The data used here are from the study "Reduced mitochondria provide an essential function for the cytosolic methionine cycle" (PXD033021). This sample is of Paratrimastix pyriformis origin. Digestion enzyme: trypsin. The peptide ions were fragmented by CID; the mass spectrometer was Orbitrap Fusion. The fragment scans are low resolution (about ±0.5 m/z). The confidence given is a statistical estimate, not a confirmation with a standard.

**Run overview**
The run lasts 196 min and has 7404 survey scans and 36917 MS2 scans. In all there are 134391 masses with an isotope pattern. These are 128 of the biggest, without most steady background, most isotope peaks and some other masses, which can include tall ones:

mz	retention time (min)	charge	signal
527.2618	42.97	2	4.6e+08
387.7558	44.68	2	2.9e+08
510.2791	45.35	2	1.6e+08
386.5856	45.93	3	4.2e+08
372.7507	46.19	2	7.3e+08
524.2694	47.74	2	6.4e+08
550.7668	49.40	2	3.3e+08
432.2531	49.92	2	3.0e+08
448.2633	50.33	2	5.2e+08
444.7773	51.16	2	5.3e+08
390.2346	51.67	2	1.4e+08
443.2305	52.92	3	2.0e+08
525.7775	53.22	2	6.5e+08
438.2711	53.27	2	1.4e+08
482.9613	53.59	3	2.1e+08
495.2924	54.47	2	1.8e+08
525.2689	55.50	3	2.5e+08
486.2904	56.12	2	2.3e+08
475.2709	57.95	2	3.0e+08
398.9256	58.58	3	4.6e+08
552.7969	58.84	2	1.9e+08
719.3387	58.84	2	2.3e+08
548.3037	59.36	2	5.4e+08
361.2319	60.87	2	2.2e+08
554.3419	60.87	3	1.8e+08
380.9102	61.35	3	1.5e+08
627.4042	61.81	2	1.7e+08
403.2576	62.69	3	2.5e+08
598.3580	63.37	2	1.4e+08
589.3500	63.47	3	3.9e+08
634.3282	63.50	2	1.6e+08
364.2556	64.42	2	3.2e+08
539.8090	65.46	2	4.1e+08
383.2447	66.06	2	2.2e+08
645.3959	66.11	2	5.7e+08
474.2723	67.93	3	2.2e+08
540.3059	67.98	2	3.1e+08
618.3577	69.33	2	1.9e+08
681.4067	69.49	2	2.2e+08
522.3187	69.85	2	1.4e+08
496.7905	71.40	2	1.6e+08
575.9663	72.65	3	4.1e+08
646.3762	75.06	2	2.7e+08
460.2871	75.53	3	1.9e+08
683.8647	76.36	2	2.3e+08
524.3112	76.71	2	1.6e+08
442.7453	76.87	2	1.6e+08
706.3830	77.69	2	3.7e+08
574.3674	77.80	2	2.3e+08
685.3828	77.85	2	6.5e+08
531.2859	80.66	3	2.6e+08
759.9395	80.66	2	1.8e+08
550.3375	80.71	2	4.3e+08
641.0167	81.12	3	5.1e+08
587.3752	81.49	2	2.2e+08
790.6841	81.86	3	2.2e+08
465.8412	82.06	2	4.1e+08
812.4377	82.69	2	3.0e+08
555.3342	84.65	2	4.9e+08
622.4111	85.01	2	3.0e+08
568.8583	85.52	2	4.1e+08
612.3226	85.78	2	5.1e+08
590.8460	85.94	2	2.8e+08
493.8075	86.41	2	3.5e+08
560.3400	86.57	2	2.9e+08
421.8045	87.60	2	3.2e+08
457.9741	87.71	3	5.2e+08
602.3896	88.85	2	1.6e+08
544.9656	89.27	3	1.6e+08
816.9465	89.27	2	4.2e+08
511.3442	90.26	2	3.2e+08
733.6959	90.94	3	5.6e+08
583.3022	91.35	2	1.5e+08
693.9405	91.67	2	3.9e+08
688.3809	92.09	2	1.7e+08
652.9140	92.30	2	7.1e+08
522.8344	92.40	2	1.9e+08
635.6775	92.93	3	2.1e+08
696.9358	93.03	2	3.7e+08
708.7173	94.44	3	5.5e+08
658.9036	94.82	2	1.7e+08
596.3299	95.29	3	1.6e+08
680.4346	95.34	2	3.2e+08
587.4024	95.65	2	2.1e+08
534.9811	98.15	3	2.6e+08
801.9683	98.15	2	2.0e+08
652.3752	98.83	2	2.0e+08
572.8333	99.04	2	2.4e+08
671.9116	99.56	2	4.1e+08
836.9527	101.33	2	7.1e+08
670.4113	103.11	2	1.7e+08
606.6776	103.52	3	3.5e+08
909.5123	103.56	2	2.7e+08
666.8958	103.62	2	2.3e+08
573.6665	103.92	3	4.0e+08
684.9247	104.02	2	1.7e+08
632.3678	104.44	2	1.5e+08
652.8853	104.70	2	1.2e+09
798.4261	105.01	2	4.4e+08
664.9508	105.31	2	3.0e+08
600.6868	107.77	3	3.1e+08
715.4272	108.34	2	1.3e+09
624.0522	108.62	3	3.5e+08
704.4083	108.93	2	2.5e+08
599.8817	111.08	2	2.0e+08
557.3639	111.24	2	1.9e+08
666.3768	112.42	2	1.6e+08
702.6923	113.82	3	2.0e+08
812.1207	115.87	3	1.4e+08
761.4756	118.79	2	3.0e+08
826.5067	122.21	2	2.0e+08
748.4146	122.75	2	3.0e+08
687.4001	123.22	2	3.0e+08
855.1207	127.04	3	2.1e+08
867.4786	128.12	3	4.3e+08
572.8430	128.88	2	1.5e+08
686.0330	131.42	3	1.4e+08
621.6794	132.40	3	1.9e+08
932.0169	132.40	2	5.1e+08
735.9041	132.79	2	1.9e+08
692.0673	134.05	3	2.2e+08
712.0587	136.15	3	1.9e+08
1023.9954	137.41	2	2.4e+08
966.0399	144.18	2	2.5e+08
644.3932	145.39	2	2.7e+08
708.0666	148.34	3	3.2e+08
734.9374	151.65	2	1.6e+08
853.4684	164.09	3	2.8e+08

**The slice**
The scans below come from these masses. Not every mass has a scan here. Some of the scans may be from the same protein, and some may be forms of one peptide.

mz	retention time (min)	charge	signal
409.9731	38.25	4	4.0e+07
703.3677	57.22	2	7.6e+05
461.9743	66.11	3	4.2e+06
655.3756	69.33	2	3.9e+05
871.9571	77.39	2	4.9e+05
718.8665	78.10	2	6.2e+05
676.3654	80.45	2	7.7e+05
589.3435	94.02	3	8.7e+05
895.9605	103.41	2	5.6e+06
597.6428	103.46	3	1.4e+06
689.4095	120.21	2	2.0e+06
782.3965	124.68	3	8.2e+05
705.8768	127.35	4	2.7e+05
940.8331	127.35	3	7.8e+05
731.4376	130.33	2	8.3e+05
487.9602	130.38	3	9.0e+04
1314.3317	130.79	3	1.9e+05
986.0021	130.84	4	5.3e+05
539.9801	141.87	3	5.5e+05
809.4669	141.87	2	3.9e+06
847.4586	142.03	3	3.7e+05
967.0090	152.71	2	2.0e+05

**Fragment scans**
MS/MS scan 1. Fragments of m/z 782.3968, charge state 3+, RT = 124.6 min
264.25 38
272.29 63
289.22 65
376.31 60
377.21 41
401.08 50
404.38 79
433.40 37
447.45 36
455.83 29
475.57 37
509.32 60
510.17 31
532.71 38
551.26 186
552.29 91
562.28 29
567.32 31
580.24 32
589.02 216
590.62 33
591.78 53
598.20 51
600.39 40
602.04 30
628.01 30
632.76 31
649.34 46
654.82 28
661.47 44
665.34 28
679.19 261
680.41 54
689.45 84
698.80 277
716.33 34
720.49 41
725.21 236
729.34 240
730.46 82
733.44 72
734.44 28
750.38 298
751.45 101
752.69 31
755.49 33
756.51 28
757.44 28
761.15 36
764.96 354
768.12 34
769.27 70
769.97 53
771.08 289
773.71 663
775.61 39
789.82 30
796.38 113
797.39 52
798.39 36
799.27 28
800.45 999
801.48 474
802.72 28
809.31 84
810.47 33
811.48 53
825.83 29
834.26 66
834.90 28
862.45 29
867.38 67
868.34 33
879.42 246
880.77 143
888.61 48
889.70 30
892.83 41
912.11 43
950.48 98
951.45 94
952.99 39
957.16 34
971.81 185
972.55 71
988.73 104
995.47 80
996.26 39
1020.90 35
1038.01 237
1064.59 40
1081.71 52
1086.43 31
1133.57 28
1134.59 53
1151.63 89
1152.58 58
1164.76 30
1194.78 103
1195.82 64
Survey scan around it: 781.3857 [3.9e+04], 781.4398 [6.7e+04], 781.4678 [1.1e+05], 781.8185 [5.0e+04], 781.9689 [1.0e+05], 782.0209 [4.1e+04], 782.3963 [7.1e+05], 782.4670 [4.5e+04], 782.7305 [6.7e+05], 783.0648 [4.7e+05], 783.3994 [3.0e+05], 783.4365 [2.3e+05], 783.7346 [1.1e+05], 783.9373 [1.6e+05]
Putative peptide: [TMT6plex]-AWIEAPPSINSAEAQFDNR
Certainty: 99%
Not ruled out: none found
From: DNA double-strand break repair Rad50 ATPase (PAPYR_7338, A0ABQ8UHA0)
Fragment annotation: 289.22 (y2), 551.26 (y4), 552.29 (y4+i), 589.02 (b9-H2O²⁺), 600.39 (b3), 679.19 (y5), 689.45 (b11-H2O²⁺), 698.80 (b11²⁺), 725.21 (y13²⁺ or b12-H2O²⁺), 729.34 (b4), 730.46 (b4+i), 750.38 (y6), 751.45 (y6+i), 773.71 (y14²⁺), 800.45 (b5), 801.48 (b5+i), 809.31 (y15²⁺), 879.42 (y7), 950.48 (y8), 971.81 (b16²⁺), 1081.71 (b8), 1151.63 (y10), 1152.58 (y10+i), 1194.78 (b9), 1195.82 (b9+i)

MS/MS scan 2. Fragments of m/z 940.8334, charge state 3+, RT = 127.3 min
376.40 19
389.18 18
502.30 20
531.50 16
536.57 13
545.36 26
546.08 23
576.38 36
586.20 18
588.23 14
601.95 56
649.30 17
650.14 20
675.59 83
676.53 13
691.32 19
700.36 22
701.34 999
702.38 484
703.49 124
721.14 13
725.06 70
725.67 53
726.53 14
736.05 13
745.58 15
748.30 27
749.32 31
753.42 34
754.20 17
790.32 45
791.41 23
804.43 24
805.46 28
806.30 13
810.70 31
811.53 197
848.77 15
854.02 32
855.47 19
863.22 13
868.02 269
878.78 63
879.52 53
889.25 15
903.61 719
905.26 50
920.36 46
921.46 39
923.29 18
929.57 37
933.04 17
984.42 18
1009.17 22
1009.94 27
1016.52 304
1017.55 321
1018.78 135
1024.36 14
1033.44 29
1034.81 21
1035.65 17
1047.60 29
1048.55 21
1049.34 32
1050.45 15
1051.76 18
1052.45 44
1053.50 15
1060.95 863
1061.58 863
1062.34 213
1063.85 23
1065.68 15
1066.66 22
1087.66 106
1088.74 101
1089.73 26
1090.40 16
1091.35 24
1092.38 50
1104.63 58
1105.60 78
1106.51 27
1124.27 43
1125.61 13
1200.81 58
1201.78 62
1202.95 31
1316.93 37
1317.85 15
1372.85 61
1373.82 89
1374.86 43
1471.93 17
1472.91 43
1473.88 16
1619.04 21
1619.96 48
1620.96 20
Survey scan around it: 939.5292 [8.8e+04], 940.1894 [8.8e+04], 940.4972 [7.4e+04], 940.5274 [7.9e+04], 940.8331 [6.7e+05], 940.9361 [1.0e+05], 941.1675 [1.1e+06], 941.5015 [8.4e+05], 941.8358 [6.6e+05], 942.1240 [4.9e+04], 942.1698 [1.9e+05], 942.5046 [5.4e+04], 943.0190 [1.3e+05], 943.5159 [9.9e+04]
Putative peptide: [TMT6plex]-GEVADPGPHLFVGDLAPDIDEAK[TMT6plex]
Certainty: 99%
Not ruled out: none found
From: Nuclear and cytoplasmic polyadenylated RNA-binding protein Pub1 (PAPYR_3358, A0ABQ8UME3)
Fragment annotation: 545.36 (b9²⁺), 576.38 (y3), 601.95 (b10²⁺), 675.59 (b11²⁺), 701.34 (b5), 702.38 (b5+i), 725.06 (b12²⁺), 753.42 (b13²⁺), 804.43 (y5), 1009.17 (b18²⁺), 1016.52 (y7), 1060.95 (y18²⁺), 1061.58 (a9), 1087.66 (y8), 1200.81 (y9), 1372.85 (y11), 1619.04 (y13)

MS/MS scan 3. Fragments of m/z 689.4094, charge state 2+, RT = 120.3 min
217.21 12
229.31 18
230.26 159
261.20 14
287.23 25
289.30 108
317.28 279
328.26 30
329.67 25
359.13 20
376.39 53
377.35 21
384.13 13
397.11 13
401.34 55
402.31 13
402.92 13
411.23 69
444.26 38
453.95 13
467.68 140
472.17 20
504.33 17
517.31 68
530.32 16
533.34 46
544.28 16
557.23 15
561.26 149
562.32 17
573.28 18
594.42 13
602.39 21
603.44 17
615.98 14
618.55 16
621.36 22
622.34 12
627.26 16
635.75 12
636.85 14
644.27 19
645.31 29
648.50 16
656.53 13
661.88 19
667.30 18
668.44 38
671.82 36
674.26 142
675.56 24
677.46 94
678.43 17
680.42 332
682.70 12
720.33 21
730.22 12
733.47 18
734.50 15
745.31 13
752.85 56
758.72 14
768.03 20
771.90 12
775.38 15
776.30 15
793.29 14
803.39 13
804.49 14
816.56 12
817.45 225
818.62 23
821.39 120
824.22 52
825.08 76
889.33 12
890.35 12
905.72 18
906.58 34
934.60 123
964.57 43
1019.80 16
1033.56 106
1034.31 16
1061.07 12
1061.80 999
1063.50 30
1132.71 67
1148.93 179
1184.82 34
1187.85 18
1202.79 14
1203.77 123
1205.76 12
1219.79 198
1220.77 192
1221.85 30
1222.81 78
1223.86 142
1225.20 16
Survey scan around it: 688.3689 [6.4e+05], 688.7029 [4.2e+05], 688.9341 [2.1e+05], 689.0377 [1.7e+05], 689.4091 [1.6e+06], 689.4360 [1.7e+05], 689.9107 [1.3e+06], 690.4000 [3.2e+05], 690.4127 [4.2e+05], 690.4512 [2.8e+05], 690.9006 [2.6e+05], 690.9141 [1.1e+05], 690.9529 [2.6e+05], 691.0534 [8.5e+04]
Putative peptide: [TMT6plex]-SPFPYLVVAR
Certainty: 99%
Not ruled out: none found
From: Uncharacterized protein (PAPYR_4673, A0ABQ8UJH8)
Fragment annotation: 289.30 (a1), 317.28 (b1), 328.26 (y3-NH3), 444.26 (y4), 533.34 (a3), 561.26 (b3), 562.32 (b3+i), 680.42 (parent-H2O²⁺), 720.33 (y6), 817.45 (y7), 818.62 (y7+i), 821.39 (b5), 906.58 (a6), 934.60 (b6), 964.57 (y8), 1033.56 (b7), 1061.80 (y9), 1132.71 (b8), 1203.77 (b9)

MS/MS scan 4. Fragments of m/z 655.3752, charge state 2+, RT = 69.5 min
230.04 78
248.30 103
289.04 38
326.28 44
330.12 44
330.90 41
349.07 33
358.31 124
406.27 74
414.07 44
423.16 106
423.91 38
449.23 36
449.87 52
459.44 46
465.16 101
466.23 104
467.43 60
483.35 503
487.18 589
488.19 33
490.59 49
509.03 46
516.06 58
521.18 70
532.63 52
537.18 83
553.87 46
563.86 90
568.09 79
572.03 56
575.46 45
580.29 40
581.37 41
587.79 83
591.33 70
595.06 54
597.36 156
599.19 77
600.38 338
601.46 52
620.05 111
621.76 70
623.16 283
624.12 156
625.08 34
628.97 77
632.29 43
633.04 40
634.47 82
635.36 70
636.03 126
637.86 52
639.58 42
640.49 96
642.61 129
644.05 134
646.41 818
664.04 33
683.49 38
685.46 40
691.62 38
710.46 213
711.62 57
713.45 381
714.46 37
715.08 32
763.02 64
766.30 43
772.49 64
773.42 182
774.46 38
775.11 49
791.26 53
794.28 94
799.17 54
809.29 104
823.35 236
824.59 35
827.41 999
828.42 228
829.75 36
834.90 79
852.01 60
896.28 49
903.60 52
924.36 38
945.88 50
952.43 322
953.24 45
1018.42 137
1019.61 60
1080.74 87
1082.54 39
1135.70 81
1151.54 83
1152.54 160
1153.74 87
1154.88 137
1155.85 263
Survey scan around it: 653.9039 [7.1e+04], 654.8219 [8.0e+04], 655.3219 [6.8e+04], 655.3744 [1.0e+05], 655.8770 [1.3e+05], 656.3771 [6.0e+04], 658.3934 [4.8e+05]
Putative peptide: [TMT6plex]-QELINPPGGR
Certainty: 99%
Not ruled out: none found
From: Developmentally-regulated G-protein 3 (PAPYR_10559, A0ABQ8U8H5)
Fragment annotation: 289.04 (y3), 358.31 (b1), 459.44 (a2), 466.23 (y5-NH3), 483.35 (y5), 487.18 (b2), 488.19 (b2+i), 580.29 (y6-NH3), 597.36 (y6), 600.38 (b3), 601.46 (b3+i), 646.41 (parent-H2O²⁺), 685.46 (a4), 710.46 (y7), 711.62 (y7+i), 713.45 (b4), 714.46 (b4+i), 823.35 (y8), 827.41 (b5), 828.42 (b5+i), 952.43 (y9), 953.24 (y9+i), 1135.70 (b9)

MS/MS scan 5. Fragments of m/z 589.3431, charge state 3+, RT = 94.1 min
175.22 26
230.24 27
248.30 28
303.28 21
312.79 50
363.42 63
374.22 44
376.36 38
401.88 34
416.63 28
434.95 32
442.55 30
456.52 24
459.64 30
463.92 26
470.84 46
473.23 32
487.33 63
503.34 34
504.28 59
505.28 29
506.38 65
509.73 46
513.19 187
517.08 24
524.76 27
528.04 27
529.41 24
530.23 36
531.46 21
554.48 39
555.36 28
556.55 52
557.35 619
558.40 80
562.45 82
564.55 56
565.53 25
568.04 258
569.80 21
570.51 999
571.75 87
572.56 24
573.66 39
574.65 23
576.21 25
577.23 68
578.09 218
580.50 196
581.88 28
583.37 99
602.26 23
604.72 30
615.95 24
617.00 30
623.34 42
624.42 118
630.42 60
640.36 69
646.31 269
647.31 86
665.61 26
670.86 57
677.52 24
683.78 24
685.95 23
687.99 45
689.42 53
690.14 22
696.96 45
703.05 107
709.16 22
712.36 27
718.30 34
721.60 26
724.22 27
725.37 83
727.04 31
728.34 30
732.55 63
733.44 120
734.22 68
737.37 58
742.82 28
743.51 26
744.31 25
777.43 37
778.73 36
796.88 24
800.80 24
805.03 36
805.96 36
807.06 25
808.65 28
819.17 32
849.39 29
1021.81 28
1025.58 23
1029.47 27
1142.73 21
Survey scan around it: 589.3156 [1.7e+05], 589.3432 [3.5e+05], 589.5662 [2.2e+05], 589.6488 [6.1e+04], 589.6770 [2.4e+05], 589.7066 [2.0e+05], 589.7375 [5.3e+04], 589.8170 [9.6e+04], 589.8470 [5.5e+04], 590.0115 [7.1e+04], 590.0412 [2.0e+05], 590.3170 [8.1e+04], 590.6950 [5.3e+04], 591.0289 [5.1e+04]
Putative peptide: [TMT6plex]-GELTLGGTALHLAQR
Certainty: 90%
Not ruled out: none found
From: Uncharacterized protein (PAPYR_4673, A0ABQ8UJH8)
Fragment annotation: 175.22 (y1), 303.28 (y2), 374.22 (y3), 487.33 (y4), 529.41 (b3), 583.37 (parent-H2O³⁺), 624.42 (y5), 630.42 (b4), 725.37 (b5-H2O), 743.51 (b5), 808.65 (y7), 1142.73 (b10)

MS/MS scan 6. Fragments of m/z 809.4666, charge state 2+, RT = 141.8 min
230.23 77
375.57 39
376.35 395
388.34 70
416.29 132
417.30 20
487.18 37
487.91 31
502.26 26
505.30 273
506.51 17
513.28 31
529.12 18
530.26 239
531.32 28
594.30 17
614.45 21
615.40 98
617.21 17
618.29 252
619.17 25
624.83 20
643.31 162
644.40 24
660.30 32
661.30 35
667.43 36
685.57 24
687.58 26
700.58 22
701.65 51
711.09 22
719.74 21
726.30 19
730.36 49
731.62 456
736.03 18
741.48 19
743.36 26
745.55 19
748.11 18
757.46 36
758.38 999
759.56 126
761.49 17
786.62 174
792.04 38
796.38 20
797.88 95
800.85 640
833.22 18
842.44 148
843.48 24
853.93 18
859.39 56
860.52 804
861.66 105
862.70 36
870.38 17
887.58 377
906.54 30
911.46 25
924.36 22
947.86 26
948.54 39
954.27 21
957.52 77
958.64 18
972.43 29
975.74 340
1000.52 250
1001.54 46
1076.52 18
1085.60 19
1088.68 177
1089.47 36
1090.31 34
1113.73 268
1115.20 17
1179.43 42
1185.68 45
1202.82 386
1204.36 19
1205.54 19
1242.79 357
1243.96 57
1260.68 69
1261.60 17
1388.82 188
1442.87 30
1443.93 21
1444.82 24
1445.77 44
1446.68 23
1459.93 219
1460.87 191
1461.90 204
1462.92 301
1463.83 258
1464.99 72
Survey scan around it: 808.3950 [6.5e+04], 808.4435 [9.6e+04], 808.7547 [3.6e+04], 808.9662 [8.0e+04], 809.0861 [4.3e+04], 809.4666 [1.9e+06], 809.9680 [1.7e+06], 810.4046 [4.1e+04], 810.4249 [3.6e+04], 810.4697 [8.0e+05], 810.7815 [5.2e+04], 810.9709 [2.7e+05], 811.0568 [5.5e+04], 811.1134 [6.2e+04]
Putative peptide: [TMT6plex]-WNLDELLEK[TMT6plex]
Certainty: 99%
Not ruled out: none found
From: Developmentally-regulated G-protein 3 (PAPYR_10559, A0ABQ8U8H5)
Fragment annotation: 376.35 (y1), 388.34 (a1), 416.29 (b1), 417.30 (b1+i), 502.26 (a2), 505.30 (y2), 513.28 (b2-NH3), 530.26 (b2), 531.32 (b2+i), 615.40 (a3), 618.29 (y3), 619.17 (y3+i), 643.31 (b3), 644.40 (b3+i), 731.62 (y4), 758.38 (b4), 759.56 (b4+i), 800.85 (parent-H2O²⁺), 842.44 (y5-H2O), 860.52 (y5), 861.66 (y5+i), 887.58 (b5), 957.52 (y6-H2O), 975.74 (y6), 1000.52 (b6), 1001.54 (b6+i), 1088.68 (y7), 1113.73 (b7), 1185.68 (y8-NH3), 1202.82 (y8), 1242.79 (b8), 1243.96 (b8+i)

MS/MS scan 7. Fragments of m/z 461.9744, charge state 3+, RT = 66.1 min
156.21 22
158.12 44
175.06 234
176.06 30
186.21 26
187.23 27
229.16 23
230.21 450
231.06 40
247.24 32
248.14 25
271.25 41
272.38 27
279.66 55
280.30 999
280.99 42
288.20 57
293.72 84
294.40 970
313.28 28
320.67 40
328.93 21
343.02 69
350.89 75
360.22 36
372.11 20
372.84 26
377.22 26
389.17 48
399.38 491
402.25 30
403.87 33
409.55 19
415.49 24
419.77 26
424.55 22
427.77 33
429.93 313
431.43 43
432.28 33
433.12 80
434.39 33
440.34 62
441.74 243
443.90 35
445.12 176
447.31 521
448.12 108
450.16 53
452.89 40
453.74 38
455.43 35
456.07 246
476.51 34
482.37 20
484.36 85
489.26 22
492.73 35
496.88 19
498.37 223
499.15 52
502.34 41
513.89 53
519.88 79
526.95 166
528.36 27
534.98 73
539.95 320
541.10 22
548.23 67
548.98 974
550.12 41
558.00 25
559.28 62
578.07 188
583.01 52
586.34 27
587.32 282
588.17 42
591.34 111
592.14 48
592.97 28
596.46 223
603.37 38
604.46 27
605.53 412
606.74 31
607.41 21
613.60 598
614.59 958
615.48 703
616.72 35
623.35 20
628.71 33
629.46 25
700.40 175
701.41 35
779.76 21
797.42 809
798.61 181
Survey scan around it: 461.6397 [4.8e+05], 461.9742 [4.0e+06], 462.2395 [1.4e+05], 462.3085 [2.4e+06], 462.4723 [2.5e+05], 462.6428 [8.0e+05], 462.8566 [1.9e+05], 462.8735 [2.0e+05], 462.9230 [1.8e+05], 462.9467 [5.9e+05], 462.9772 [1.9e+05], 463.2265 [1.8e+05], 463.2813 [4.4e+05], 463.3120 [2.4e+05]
Putative peptide: [TMT6plex]-K[TMT6plex]PPTITIR
Certainty: 90%
Not ruled out: [TMT6plex]-K[TMT6plex]PPTITLR (confidence 5%)
From: Developmentally-regulated G-protein 3 (PAPYR_10559, A0ABQ8U8H5)
Fragment annotation for the first candidate: 175.06 (y1), 288.20 (y2), 294.40 (b1²⁺), 389.17 (y3), 399.38 (y7²⁺), 441.74 (b4²⁺), 456.07 (parent-H2O³⁺), 484.36 (y4-H2O), 498.37 (b5²⁺), 502.34 (y4), 539.95 (b6-H2O²⁺), 548.98 (b6²⁺), 587.32 (b1), 588.17 (b1+i), 596.46 (b7-H2O²⁺), 603.37 (y5), 605.53 (b7²⁺), 700.40 (y6), 701.41 (y6+i), 797.42 (y7), 798.61 (y7+i)

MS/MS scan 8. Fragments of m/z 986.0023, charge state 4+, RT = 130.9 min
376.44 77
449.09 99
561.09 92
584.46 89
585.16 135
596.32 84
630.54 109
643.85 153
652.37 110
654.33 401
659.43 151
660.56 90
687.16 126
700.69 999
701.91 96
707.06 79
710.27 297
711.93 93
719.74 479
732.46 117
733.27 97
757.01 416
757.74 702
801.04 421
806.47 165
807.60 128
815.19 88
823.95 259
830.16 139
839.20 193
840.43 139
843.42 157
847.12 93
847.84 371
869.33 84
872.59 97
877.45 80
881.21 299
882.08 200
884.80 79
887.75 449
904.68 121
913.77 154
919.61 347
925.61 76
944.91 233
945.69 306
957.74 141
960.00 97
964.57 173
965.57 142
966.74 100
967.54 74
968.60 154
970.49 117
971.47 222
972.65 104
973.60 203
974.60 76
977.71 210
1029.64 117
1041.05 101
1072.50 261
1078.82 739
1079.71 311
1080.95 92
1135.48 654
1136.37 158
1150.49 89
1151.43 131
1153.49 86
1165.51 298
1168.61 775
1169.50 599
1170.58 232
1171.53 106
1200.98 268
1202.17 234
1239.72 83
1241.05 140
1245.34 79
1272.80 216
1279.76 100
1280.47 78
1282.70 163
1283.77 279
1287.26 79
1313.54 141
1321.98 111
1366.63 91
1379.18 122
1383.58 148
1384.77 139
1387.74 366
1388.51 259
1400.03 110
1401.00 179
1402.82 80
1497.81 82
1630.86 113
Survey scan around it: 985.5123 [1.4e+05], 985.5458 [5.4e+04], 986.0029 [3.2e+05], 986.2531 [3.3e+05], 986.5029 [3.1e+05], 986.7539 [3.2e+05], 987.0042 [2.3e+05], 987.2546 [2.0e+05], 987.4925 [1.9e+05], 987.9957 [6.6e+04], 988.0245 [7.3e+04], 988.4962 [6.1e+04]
Putative peptide: [TMT6plex]-IYTK[TMT6plex]PPGAIPDYNAPVIMSATNPTMENFC[Carbamidomethyl]NR
Certainty: 99%
Not ruled out: none found
From: Developmentally-regulated G-protein 3 (PAPYR_10559, A0ABQ8U8H5)
Fragment annotation: 449.09 (y3), 596.32 (y4), 700.69 (b9²⁺), 710.27 (y5), 806.47 (b11²⁺), 839.20 (y6), 964.57 (b4), 970.49 (y7), 1078.82 (b16²⁺), 1135.48 (b17²⁺), 1150.49 (y9-H2O), 1151.43 (y9-NH3), 1165.51 (y20²⁺), 1168.61 (y9), 1169.50 (y9+i), 1200.98 (b18²⁺), 1279.76 (b20²⁺), 1282.70 (y10), 1383.58 (y11), 1384.77 (y11+i), 1387.74 (b22²⁺), 1400.03 (b9)

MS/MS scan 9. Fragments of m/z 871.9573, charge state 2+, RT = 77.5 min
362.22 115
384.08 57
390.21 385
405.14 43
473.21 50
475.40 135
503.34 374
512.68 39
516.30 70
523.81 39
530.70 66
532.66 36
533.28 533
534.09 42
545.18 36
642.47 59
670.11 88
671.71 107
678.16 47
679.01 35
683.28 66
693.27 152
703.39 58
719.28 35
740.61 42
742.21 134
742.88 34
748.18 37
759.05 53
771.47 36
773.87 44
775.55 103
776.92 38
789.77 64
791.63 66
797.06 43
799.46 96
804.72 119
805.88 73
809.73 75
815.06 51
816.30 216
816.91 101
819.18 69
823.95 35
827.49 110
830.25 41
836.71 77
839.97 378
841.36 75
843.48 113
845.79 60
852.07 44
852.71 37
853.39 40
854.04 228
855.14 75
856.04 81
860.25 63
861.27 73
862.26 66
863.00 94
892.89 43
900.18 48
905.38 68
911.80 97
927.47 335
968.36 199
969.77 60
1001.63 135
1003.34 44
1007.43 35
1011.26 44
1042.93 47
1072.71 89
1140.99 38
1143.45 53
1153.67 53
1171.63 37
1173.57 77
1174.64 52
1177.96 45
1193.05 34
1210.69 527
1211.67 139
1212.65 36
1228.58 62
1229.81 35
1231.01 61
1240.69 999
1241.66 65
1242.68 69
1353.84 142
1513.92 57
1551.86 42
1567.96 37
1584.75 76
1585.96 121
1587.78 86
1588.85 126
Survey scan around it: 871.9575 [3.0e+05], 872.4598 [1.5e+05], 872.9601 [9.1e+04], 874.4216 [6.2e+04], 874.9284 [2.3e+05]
Putative peptide: [TMT6plex]-C[Carbamidomethyl]LPAAGQPADGSLTR
Certainty: 99%
Not ruled out: none found
From: Uncharacterized protein (PAPYR_4673, A0ABQ8UJH8)
Fragment annotation: 362.22 (a1), 390.21 (b1), 475.40 (a2), 503.34 (b2), 516.30 (y5-NH3), 533.28 (y5), 534.09 (y5+i), 671.71 (b4), 719.28 (y7), 742.21 (b5), 771.47 (a6), 799.46 (b6), 816.30 (y8), 863.00 (parent-H2O²⁺), 927.47 (b7), 1001.63 (y10), 1072.71 (y11), 1210.69 (b10), 1211.67 (b10+i), 1240.69 (y13), 1241.66 (y13+i), 1353.84 (y14), 1551.86 (b14-NH3)

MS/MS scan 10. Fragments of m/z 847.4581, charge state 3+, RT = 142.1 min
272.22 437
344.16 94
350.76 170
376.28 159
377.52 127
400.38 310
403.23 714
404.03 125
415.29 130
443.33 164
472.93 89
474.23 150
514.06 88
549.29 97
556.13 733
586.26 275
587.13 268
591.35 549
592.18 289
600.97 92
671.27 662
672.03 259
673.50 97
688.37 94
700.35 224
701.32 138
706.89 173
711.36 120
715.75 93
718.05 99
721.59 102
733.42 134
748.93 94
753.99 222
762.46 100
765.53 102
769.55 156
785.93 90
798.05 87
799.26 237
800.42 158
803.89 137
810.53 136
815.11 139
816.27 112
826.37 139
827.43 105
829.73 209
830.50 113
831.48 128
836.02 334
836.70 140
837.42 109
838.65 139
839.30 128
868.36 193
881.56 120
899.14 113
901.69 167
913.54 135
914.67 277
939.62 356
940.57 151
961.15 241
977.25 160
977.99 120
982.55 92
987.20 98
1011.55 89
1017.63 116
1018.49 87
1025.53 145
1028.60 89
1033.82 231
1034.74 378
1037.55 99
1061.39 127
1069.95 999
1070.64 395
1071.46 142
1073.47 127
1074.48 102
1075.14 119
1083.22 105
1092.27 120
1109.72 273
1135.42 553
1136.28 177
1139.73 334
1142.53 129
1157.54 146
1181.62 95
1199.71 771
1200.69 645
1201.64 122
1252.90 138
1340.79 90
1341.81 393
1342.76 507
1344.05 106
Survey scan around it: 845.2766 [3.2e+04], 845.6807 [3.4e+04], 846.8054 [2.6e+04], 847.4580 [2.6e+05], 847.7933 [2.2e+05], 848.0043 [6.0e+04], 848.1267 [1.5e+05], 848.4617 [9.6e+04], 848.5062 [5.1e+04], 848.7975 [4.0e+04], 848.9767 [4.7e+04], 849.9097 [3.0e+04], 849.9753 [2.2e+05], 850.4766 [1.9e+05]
Putative peptide: [TMT6plex]-ASGGVVVDLTAPQVDTDVLAMPR
Certainty: 99%
Not ruled out: none found
From: DNA double-strand break repair Rad50 ATPase (PAPYR_7338, A0ABQ8UHA0)
Fragment annotation: 272.22 (y2), 400.38 (b7²⁺), 403.23 (y3), 404.03 (y3+i), 474.23 (y4), 591.35 (b11-H2O²⁺), 671.27 (y12²⁺), 700.35 (b6), 706.89 (y13²⁺), 762.46 (b14²⁺), 914.67 (b8), 1017.63 (y9), 1018.49 (y9+i), 1069.95 (b20²⁺), 1135.42 (b21²⁺), 1199.71 (b11), 1200.69 (b11+i), 1341.81 (y12)

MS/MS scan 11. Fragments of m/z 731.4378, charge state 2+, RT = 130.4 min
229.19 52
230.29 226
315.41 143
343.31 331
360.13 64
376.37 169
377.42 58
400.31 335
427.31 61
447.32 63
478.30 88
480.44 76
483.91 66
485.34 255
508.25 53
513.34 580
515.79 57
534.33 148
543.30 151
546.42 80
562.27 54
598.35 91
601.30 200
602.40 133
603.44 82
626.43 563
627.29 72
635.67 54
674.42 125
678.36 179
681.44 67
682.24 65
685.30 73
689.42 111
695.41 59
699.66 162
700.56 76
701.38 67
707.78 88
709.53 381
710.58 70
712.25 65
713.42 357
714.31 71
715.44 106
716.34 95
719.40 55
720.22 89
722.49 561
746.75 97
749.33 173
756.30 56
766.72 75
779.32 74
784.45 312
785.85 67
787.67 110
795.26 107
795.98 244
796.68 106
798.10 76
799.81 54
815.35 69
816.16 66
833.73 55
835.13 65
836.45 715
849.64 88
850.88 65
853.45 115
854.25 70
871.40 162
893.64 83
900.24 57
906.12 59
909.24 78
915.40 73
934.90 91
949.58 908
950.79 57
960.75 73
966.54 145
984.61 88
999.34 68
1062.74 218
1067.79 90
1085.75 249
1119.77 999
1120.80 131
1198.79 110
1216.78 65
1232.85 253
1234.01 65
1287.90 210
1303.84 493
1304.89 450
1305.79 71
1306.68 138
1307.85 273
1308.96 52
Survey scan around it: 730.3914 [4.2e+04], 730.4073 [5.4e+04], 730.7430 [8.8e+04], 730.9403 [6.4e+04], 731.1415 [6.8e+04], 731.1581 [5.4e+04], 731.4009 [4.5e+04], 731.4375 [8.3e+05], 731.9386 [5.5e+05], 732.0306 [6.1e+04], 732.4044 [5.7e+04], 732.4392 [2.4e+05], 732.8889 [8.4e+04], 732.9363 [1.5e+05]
Putative peptide: [TMT6plex]-LGLISASLTMAR
Certainty: 99%
Not ruled out: none found
From: Dolichyl-phosphate beta-glucosyltransferase (PAPYR_7761, A0ABQ8UEY8)
Fragment annotation: 229.19 (y2-NH3), 315.41 (a1), 343.31 (b1), 360.13 (y3-NH3), 400.31 (b2), 478.30 (y4), 485.34 (a3), 513.34 (b3), 626.43 (b4), 627.29 (b4+i), 678.36 (y6), 695.41 (b5-H2O), 713.42 (b5), 714.31 (b5+i), 722.49 (parent-H2O²⁺), 749.33 (y7), 784.45 (b6), 836.45 (y8), 949.58 (y9), 984.61 (b8), 1062.74 (y10), 1067.79 (b9-H2O), 1085.75 (b9), 1119.77 (y11), 1120.80 (y11+i), 1198.79 (b10-H2O), 1216.78 (b10), 1287.90 (b11)

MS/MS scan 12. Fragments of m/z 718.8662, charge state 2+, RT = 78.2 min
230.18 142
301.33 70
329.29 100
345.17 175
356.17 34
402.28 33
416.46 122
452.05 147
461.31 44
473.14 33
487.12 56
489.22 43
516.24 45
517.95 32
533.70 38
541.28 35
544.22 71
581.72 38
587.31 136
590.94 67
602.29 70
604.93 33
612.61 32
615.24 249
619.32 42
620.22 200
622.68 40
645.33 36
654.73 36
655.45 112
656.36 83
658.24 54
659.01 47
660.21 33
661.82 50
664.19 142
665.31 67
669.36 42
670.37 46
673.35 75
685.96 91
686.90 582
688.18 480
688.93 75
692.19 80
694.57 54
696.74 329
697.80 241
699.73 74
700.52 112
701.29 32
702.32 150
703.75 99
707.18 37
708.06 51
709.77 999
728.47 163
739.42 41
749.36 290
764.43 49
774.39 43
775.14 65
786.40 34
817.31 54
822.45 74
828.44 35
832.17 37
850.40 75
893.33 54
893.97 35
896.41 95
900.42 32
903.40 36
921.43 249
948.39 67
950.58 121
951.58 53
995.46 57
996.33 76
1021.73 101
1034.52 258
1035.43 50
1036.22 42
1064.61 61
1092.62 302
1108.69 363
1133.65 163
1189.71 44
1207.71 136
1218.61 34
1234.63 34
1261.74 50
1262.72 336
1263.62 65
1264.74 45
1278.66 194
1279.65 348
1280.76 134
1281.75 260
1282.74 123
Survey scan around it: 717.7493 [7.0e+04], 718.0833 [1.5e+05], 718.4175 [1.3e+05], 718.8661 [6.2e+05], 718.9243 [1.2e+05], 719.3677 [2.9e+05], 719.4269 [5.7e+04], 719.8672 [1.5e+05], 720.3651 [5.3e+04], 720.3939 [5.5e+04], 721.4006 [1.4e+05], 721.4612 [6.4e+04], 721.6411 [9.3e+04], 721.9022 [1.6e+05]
Putative peptide: [TMT6plex]-DGSMETALVER
Certainty: 99%
Not ruled out: none found
From: Cilia- and flagella-associated protein 91 (PAPYR_11850, A0ABQ8U2Y4)
Fragment annotation: 345.17 (b1), 402.28 (b2), 461.31 (a3), 489.22 (b3), 516.24 (y4), 587.31 (y5), 602.29 (b4-H2O), 620.22 (b4), 670.37 (y6-H2O), 688.18 (y6), 709.77 (parent-H2O²⁺), 749.36 (b5), 817.31 (y7), 850.40 (b6), 903.40 (b7-H2O), 921.43 (b7), 948.39 (y8), 1034.52 (b8), 1092.62 (y10), 1133.65 (b9), 1262.72 (b10), 1263.62 (b10+i)

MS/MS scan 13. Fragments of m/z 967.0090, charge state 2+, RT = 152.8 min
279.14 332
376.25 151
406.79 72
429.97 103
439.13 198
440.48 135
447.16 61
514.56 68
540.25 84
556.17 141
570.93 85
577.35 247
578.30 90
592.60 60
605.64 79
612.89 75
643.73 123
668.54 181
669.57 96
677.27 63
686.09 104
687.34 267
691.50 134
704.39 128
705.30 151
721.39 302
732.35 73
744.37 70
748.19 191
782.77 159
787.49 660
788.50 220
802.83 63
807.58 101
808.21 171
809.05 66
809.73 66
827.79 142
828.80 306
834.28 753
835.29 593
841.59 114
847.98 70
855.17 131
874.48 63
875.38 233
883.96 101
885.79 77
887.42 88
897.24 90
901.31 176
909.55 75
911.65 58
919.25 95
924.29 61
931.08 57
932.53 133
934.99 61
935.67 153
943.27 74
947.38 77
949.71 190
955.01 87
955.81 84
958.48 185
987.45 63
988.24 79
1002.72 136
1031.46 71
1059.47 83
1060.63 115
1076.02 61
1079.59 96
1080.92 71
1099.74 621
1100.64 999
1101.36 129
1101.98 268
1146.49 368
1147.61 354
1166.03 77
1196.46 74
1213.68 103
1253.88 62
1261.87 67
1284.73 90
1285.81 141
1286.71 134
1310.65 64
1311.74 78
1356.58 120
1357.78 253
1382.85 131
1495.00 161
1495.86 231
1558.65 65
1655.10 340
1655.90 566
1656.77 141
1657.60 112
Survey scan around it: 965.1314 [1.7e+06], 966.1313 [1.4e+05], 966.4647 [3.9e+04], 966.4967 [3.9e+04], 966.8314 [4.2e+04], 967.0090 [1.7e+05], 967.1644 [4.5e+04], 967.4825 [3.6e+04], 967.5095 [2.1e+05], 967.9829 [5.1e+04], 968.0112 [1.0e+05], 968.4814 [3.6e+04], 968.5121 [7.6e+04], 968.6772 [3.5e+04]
Putative peptide: [TMT6plex]-VTFPISGPAPGGALC[Carbamidomethyl]PY
Certainty: 99%
Not ruled out: none found
From: DNA double-strand break repair Rad50 ATPase (PAPYR_7338, A0ABQ8UHA0)
Fragment annotation: 279.14 (y2), 439.13 (y3), 577.35 (b3), 578.30 (b3+i), 787.49 (b5), 788.50 (b5+i), 834.28 (y8), 874.48 (b6), 887.42 (y9-H2O), 1059.47 (y11), 1099.74 (b9), 1146.49 (y12), 1253.88 (b11), 1310.65 (b12), 1356.58 (y14)

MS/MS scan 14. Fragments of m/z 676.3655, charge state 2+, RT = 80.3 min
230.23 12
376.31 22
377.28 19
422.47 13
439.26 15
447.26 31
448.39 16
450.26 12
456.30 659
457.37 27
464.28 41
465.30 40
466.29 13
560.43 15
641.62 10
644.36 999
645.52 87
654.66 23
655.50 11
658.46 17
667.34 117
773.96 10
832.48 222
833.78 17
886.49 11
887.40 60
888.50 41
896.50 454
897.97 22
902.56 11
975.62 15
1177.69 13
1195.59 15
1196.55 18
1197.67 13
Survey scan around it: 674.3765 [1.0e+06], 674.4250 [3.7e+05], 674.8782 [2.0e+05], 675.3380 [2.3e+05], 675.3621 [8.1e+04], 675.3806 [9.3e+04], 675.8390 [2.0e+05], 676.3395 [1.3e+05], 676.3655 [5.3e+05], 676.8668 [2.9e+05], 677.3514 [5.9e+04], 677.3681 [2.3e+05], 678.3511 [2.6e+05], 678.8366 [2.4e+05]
Putative peptide: [TMT6plex]-M[Oxidation]LQYDPALR
Certainty: 90%
Not ruled out: none found
From: Cell division control protein 2 (PAPYR_7842, A0ABQ8UDE9)
Fragment annotation: 456.30 (y4), 457.37 (y4+i), 667.34 (parent-H2O²⁺), 896.50 (b5), 1177.69 (b8)

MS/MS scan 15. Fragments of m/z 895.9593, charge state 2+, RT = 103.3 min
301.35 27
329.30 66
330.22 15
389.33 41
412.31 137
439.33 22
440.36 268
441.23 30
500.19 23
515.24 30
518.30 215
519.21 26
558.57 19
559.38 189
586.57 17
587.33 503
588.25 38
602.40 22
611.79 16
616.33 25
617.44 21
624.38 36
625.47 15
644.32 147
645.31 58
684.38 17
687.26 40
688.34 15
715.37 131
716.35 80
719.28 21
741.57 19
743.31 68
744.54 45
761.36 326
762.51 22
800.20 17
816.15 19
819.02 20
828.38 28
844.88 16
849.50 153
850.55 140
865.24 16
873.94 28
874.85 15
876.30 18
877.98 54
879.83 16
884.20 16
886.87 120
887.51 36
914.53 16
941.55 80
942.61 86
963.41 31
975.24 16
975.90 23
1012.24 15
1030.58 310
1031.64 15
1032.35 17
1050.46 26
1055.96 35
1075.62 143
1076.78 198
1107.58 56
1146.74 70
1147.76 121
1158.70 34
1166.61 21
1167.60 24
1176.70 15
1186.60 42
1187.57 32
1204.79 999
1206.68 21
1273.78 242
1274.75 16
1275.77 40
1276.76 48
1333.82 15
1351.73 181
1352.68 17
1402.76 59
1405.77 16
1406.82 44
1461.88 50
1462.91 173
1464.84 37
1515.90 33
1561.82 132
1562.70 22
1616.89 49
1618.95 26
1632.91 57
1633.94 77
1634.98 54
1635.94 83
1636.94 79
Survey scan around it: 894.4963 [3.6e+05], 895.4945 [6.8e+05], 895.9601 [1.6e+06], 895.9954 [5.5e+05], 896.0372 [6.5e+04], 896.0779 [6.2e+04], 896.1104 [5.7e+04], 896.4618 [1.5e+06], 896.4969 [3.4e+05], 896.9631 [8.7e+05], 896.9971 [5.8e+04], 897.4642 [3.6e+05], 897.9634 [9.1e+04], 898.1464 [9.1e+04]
Putative peptide: [TMT6plex]-PLFPGSSDQDELTR
Certainty: 99%
Not ruled out: none found
From: Cell division control protein 2 (PAPYR_7842, A0ABQ8UDE9)
Fragment annotation: 389.33 (y3), 412.31 (a2), 440.36 (b2), 441.23 (b2+i), 518.30 (y4), 519.21 (y4+i), 559.38 (a3), 587.33 (b3), 588.25 (b3+i), 616.33 (y5-NH3), 761.36 (y6), 762.51 (y6+i), 828.38 (b6), 886.87 (parent-H2O²⁺), 963.41 (y8), 1030.58 (b8), 1031.64 (b8+i), 1050.46 (y9), 1107.58 (y10), 1158.70 (b9), 1186.60 (y11-H2O), 1204.79 (y11), 1273.78 (b10), 1274.75 (b10+i), 1351.73 (y12), 1352.68 (y12+i), 1402.76 (b11), 1464.84 (y13), 1515.90 (b12), 1616.89 (b13)

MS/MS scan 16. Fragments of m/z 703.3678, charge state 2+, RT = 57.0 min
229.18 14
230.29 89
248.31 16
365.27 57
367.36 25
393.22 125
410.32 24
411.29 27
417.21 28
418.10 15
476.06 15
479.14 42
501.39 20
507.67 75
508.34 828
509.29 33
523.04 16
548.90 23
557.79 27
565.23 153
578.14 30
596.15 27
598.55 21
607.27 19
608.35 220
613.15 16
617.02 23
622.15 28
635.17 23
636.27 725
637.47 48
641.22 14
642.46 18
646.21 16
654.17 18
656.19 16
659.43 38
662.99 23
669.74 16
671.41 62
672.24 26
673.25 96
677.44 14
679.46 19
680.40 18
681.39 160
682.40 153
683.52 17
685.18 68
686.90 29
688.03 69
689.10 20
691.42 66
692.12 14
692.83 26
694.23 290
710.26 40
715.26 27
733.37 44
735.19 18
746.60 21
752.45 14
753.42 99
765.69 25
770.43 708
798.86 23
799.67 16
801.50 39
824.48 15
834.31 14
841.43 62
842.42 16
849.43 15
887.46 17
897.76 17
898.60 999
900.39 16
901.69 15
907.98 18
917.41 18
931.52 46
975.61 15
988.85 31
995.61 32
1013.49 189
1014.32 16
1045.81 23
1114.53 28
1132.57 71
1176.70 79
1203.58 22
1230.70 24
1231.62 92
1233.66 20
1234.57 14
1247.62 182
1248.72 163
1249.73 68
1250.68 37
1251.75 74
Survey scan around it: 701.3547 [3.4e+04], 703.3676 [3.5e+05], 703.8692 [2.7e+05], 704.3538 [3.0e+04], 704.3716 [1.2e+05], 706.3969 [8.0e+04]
Putative peptide: [TMT6plex]-YDGAPPTGGSVR
Certainty: 99%
Not ruled out: none found
From: DNA double-strand break repair Rad50 ATPase (PAPYR_7338, A0ABQ8UHA0)
Fragment annotation: 365.27 (a1), 393.22 (b1), 508.34 (b2), 509.29 (b2+i), 565.23 (b3), 608.35 (a4), 636.27 (b4), 637.47 (b4+i), 673.25 (y7), 694.23 (parent-H2O²⁺), 715.26 (b5-H2O), 733.37 (b5), 753.42 (y8-NH3), 770.43 (y8), 841.43 (y9), 842.42 (y9+i), 898.60 (y10), 931.52 (b7), 1013.49 (y11), 1014.32 (y11+i), 1114.53 (b10-H2O), 1132.57 (b10), 1203.58 (a11), 1231.62 (b11)

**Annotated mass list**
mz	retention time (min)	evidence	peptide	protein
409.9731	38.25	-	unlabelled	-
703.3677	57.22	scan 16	[TMT6plex]-YDGAPPTGGSVR	DNA double-strand break repair Rad50 ATPase (A0ABQ8UHA0)
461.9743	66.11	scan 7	[TMT6plex]-K[TMT6plex]PPTITIR	Developmentally-regulated G-protein 3 (A0ABQ8U8H5)
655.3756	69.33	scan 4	[TMT6plex]-QELINPPGGR	Developmentally-regulated G-protein 3 (A0ABQ8U8H5)
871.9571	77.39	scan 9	[TMT6plex]-C[Carbamidomethyl]LPAAGQPADGSLTR	Uncharacterized protein (A0ABQ8UJH8)
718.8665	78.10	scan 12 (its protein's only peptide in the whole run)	[TMT6plex]-DGSMETALVER	Cilia- and flagella-associated protein 91 (A0ABQ8U2Y4) (rests on one peptide)
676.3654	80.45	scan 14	[TMT6plex]-M[Oxidation]LQYDPALR	Cell division control protein 2 (A0ABQ8UDE9)
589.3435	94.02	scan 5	[TMT6plex]-GELTLGGTALHLAQR	Uncharacterized protein (A0ABQ8UJH8)
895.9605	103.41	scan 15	[TMT6plex]-PLFPGSSDQDELTR	Cell division control protein 2 (A0ABQ8UDE9)
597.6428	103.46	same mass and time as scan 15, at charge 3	[TMT6plex]-PLFPGSSDQDELTR	Cell division control protein 2 (A0ABQ8UDE9)
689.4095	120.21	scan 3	[TMT6plex]-SPFPYLVVAR	Uncharacterized protein (A0ABQ8UJH8)
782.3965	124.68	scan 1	[TMT6plex]-AWIEAPPSINSAEAQFDNR	DNA double-strand break repair Rad50 ATPase (A0ABQ8UHA0)
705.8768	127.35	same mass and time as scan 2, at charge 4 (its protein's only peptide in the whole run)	[TMT6plex]-GEVADPGPHLFVGDLAPDIDEAK[TMT6plex]	Nuclear and cytoplasmic polyadenylated RNA-binding protein Pub1 (A0ABQ8UME3) (rests on one peptide)
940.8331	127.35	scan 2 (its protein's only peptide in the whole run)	[TMT6plex]-GEVADPGPHLFVGDLAPDIDEAK[TMT6plex]	Nuclear and cytoplasmic polyadenylated RNA-binding protein Pub1 (A0ABQ8UME3) (rests on one peptide)
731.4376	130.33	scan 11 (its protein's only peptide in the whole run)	[TMT6plex]-LGLISASLTMAR	Dolichyl-phosphate beta-glucosyltransferase (A0ABQ8UEY8) (rests on one peptide)
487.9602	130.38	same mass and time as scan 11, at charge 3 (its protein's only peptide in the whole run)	[TMT6plex]-LGLISASLTMAR	Dolichyl-phosphate beta-glucosyltransferase (A0ABQ8UEY8) (rests on one peptide)
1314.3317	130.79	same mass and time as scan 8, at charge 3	[TMT6plex]-IYTK[TMT6plex]PPGAIPDYNAPVIMSATNPTMENFC[Carbamidomethyl]NR	Developmentally-regulated G-protein 3 (A0ABQ8U8H5)
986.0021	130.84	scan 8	[TMT6plex]-IYTK[TMT6plex]PPGAIPDYNAPVIMSATNPTMENFC[Carbamidomethyl]NR	Developmentally-regulated G-protein 3 (A0ABQ8U8H5)
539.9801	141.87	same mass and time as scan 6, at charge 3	[TMT6plex]-WNLDELLEK[TMT6plex]	Developmentally-regulated G-protein 3 (A0ABQ8U8H5)
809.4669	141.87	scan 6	[TMT6plex]-WNLDELLEK[TMT6plex]	Developmentally-regulated G-protein 3 (A0ABQ8U8H5)
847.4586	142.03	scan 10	[TMT6plex]-ASGGVVVDLTAPQVDTDVLAMPR	DNA double-strand break repair Rad50 ATPase (A0ABQ8UHA0)
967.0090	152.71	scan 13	[TMT6plex]-VTFPISGPAPGGALC[Carbamidomethyl]PY	DNA double-strand break repair Rad50 ATPase (A0ABQ8UHA0)

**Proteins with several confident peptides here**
- Scans 1, 10, 13 and 16: 4 peptides of DNA double-strand break repair Rad50 ATPase (PAPYR_7338, A0ABQ8UHA0). These scans cover residues 269-291, 935-946, 1340-1358 and 2049-2065 of its 2088 residues.
- Scans 3, 5 and 9: 3 peptides of Uncharacterized protein (PAPYR_4673, A0ABQ8UJH8). These scans cover residues 302-316, 398-412 and 441-450 of its 788 residues.
- Scans 4, 6, 7 and 8: 4 peptides of Developmentally-regulated G-protein 3 (PAPYR_10559, A0ABQ8U8H5). These scans cover residues 39-48, 176-183, 277-285 and 295-325 of its 369 residues.
- Scans 14 and 15: 2 peptides of Cell division control protein 2 (PAPYR_7842, A0ABQ8UDE9). These scans cover residues 280-293 and 345-353 of its 382 residues.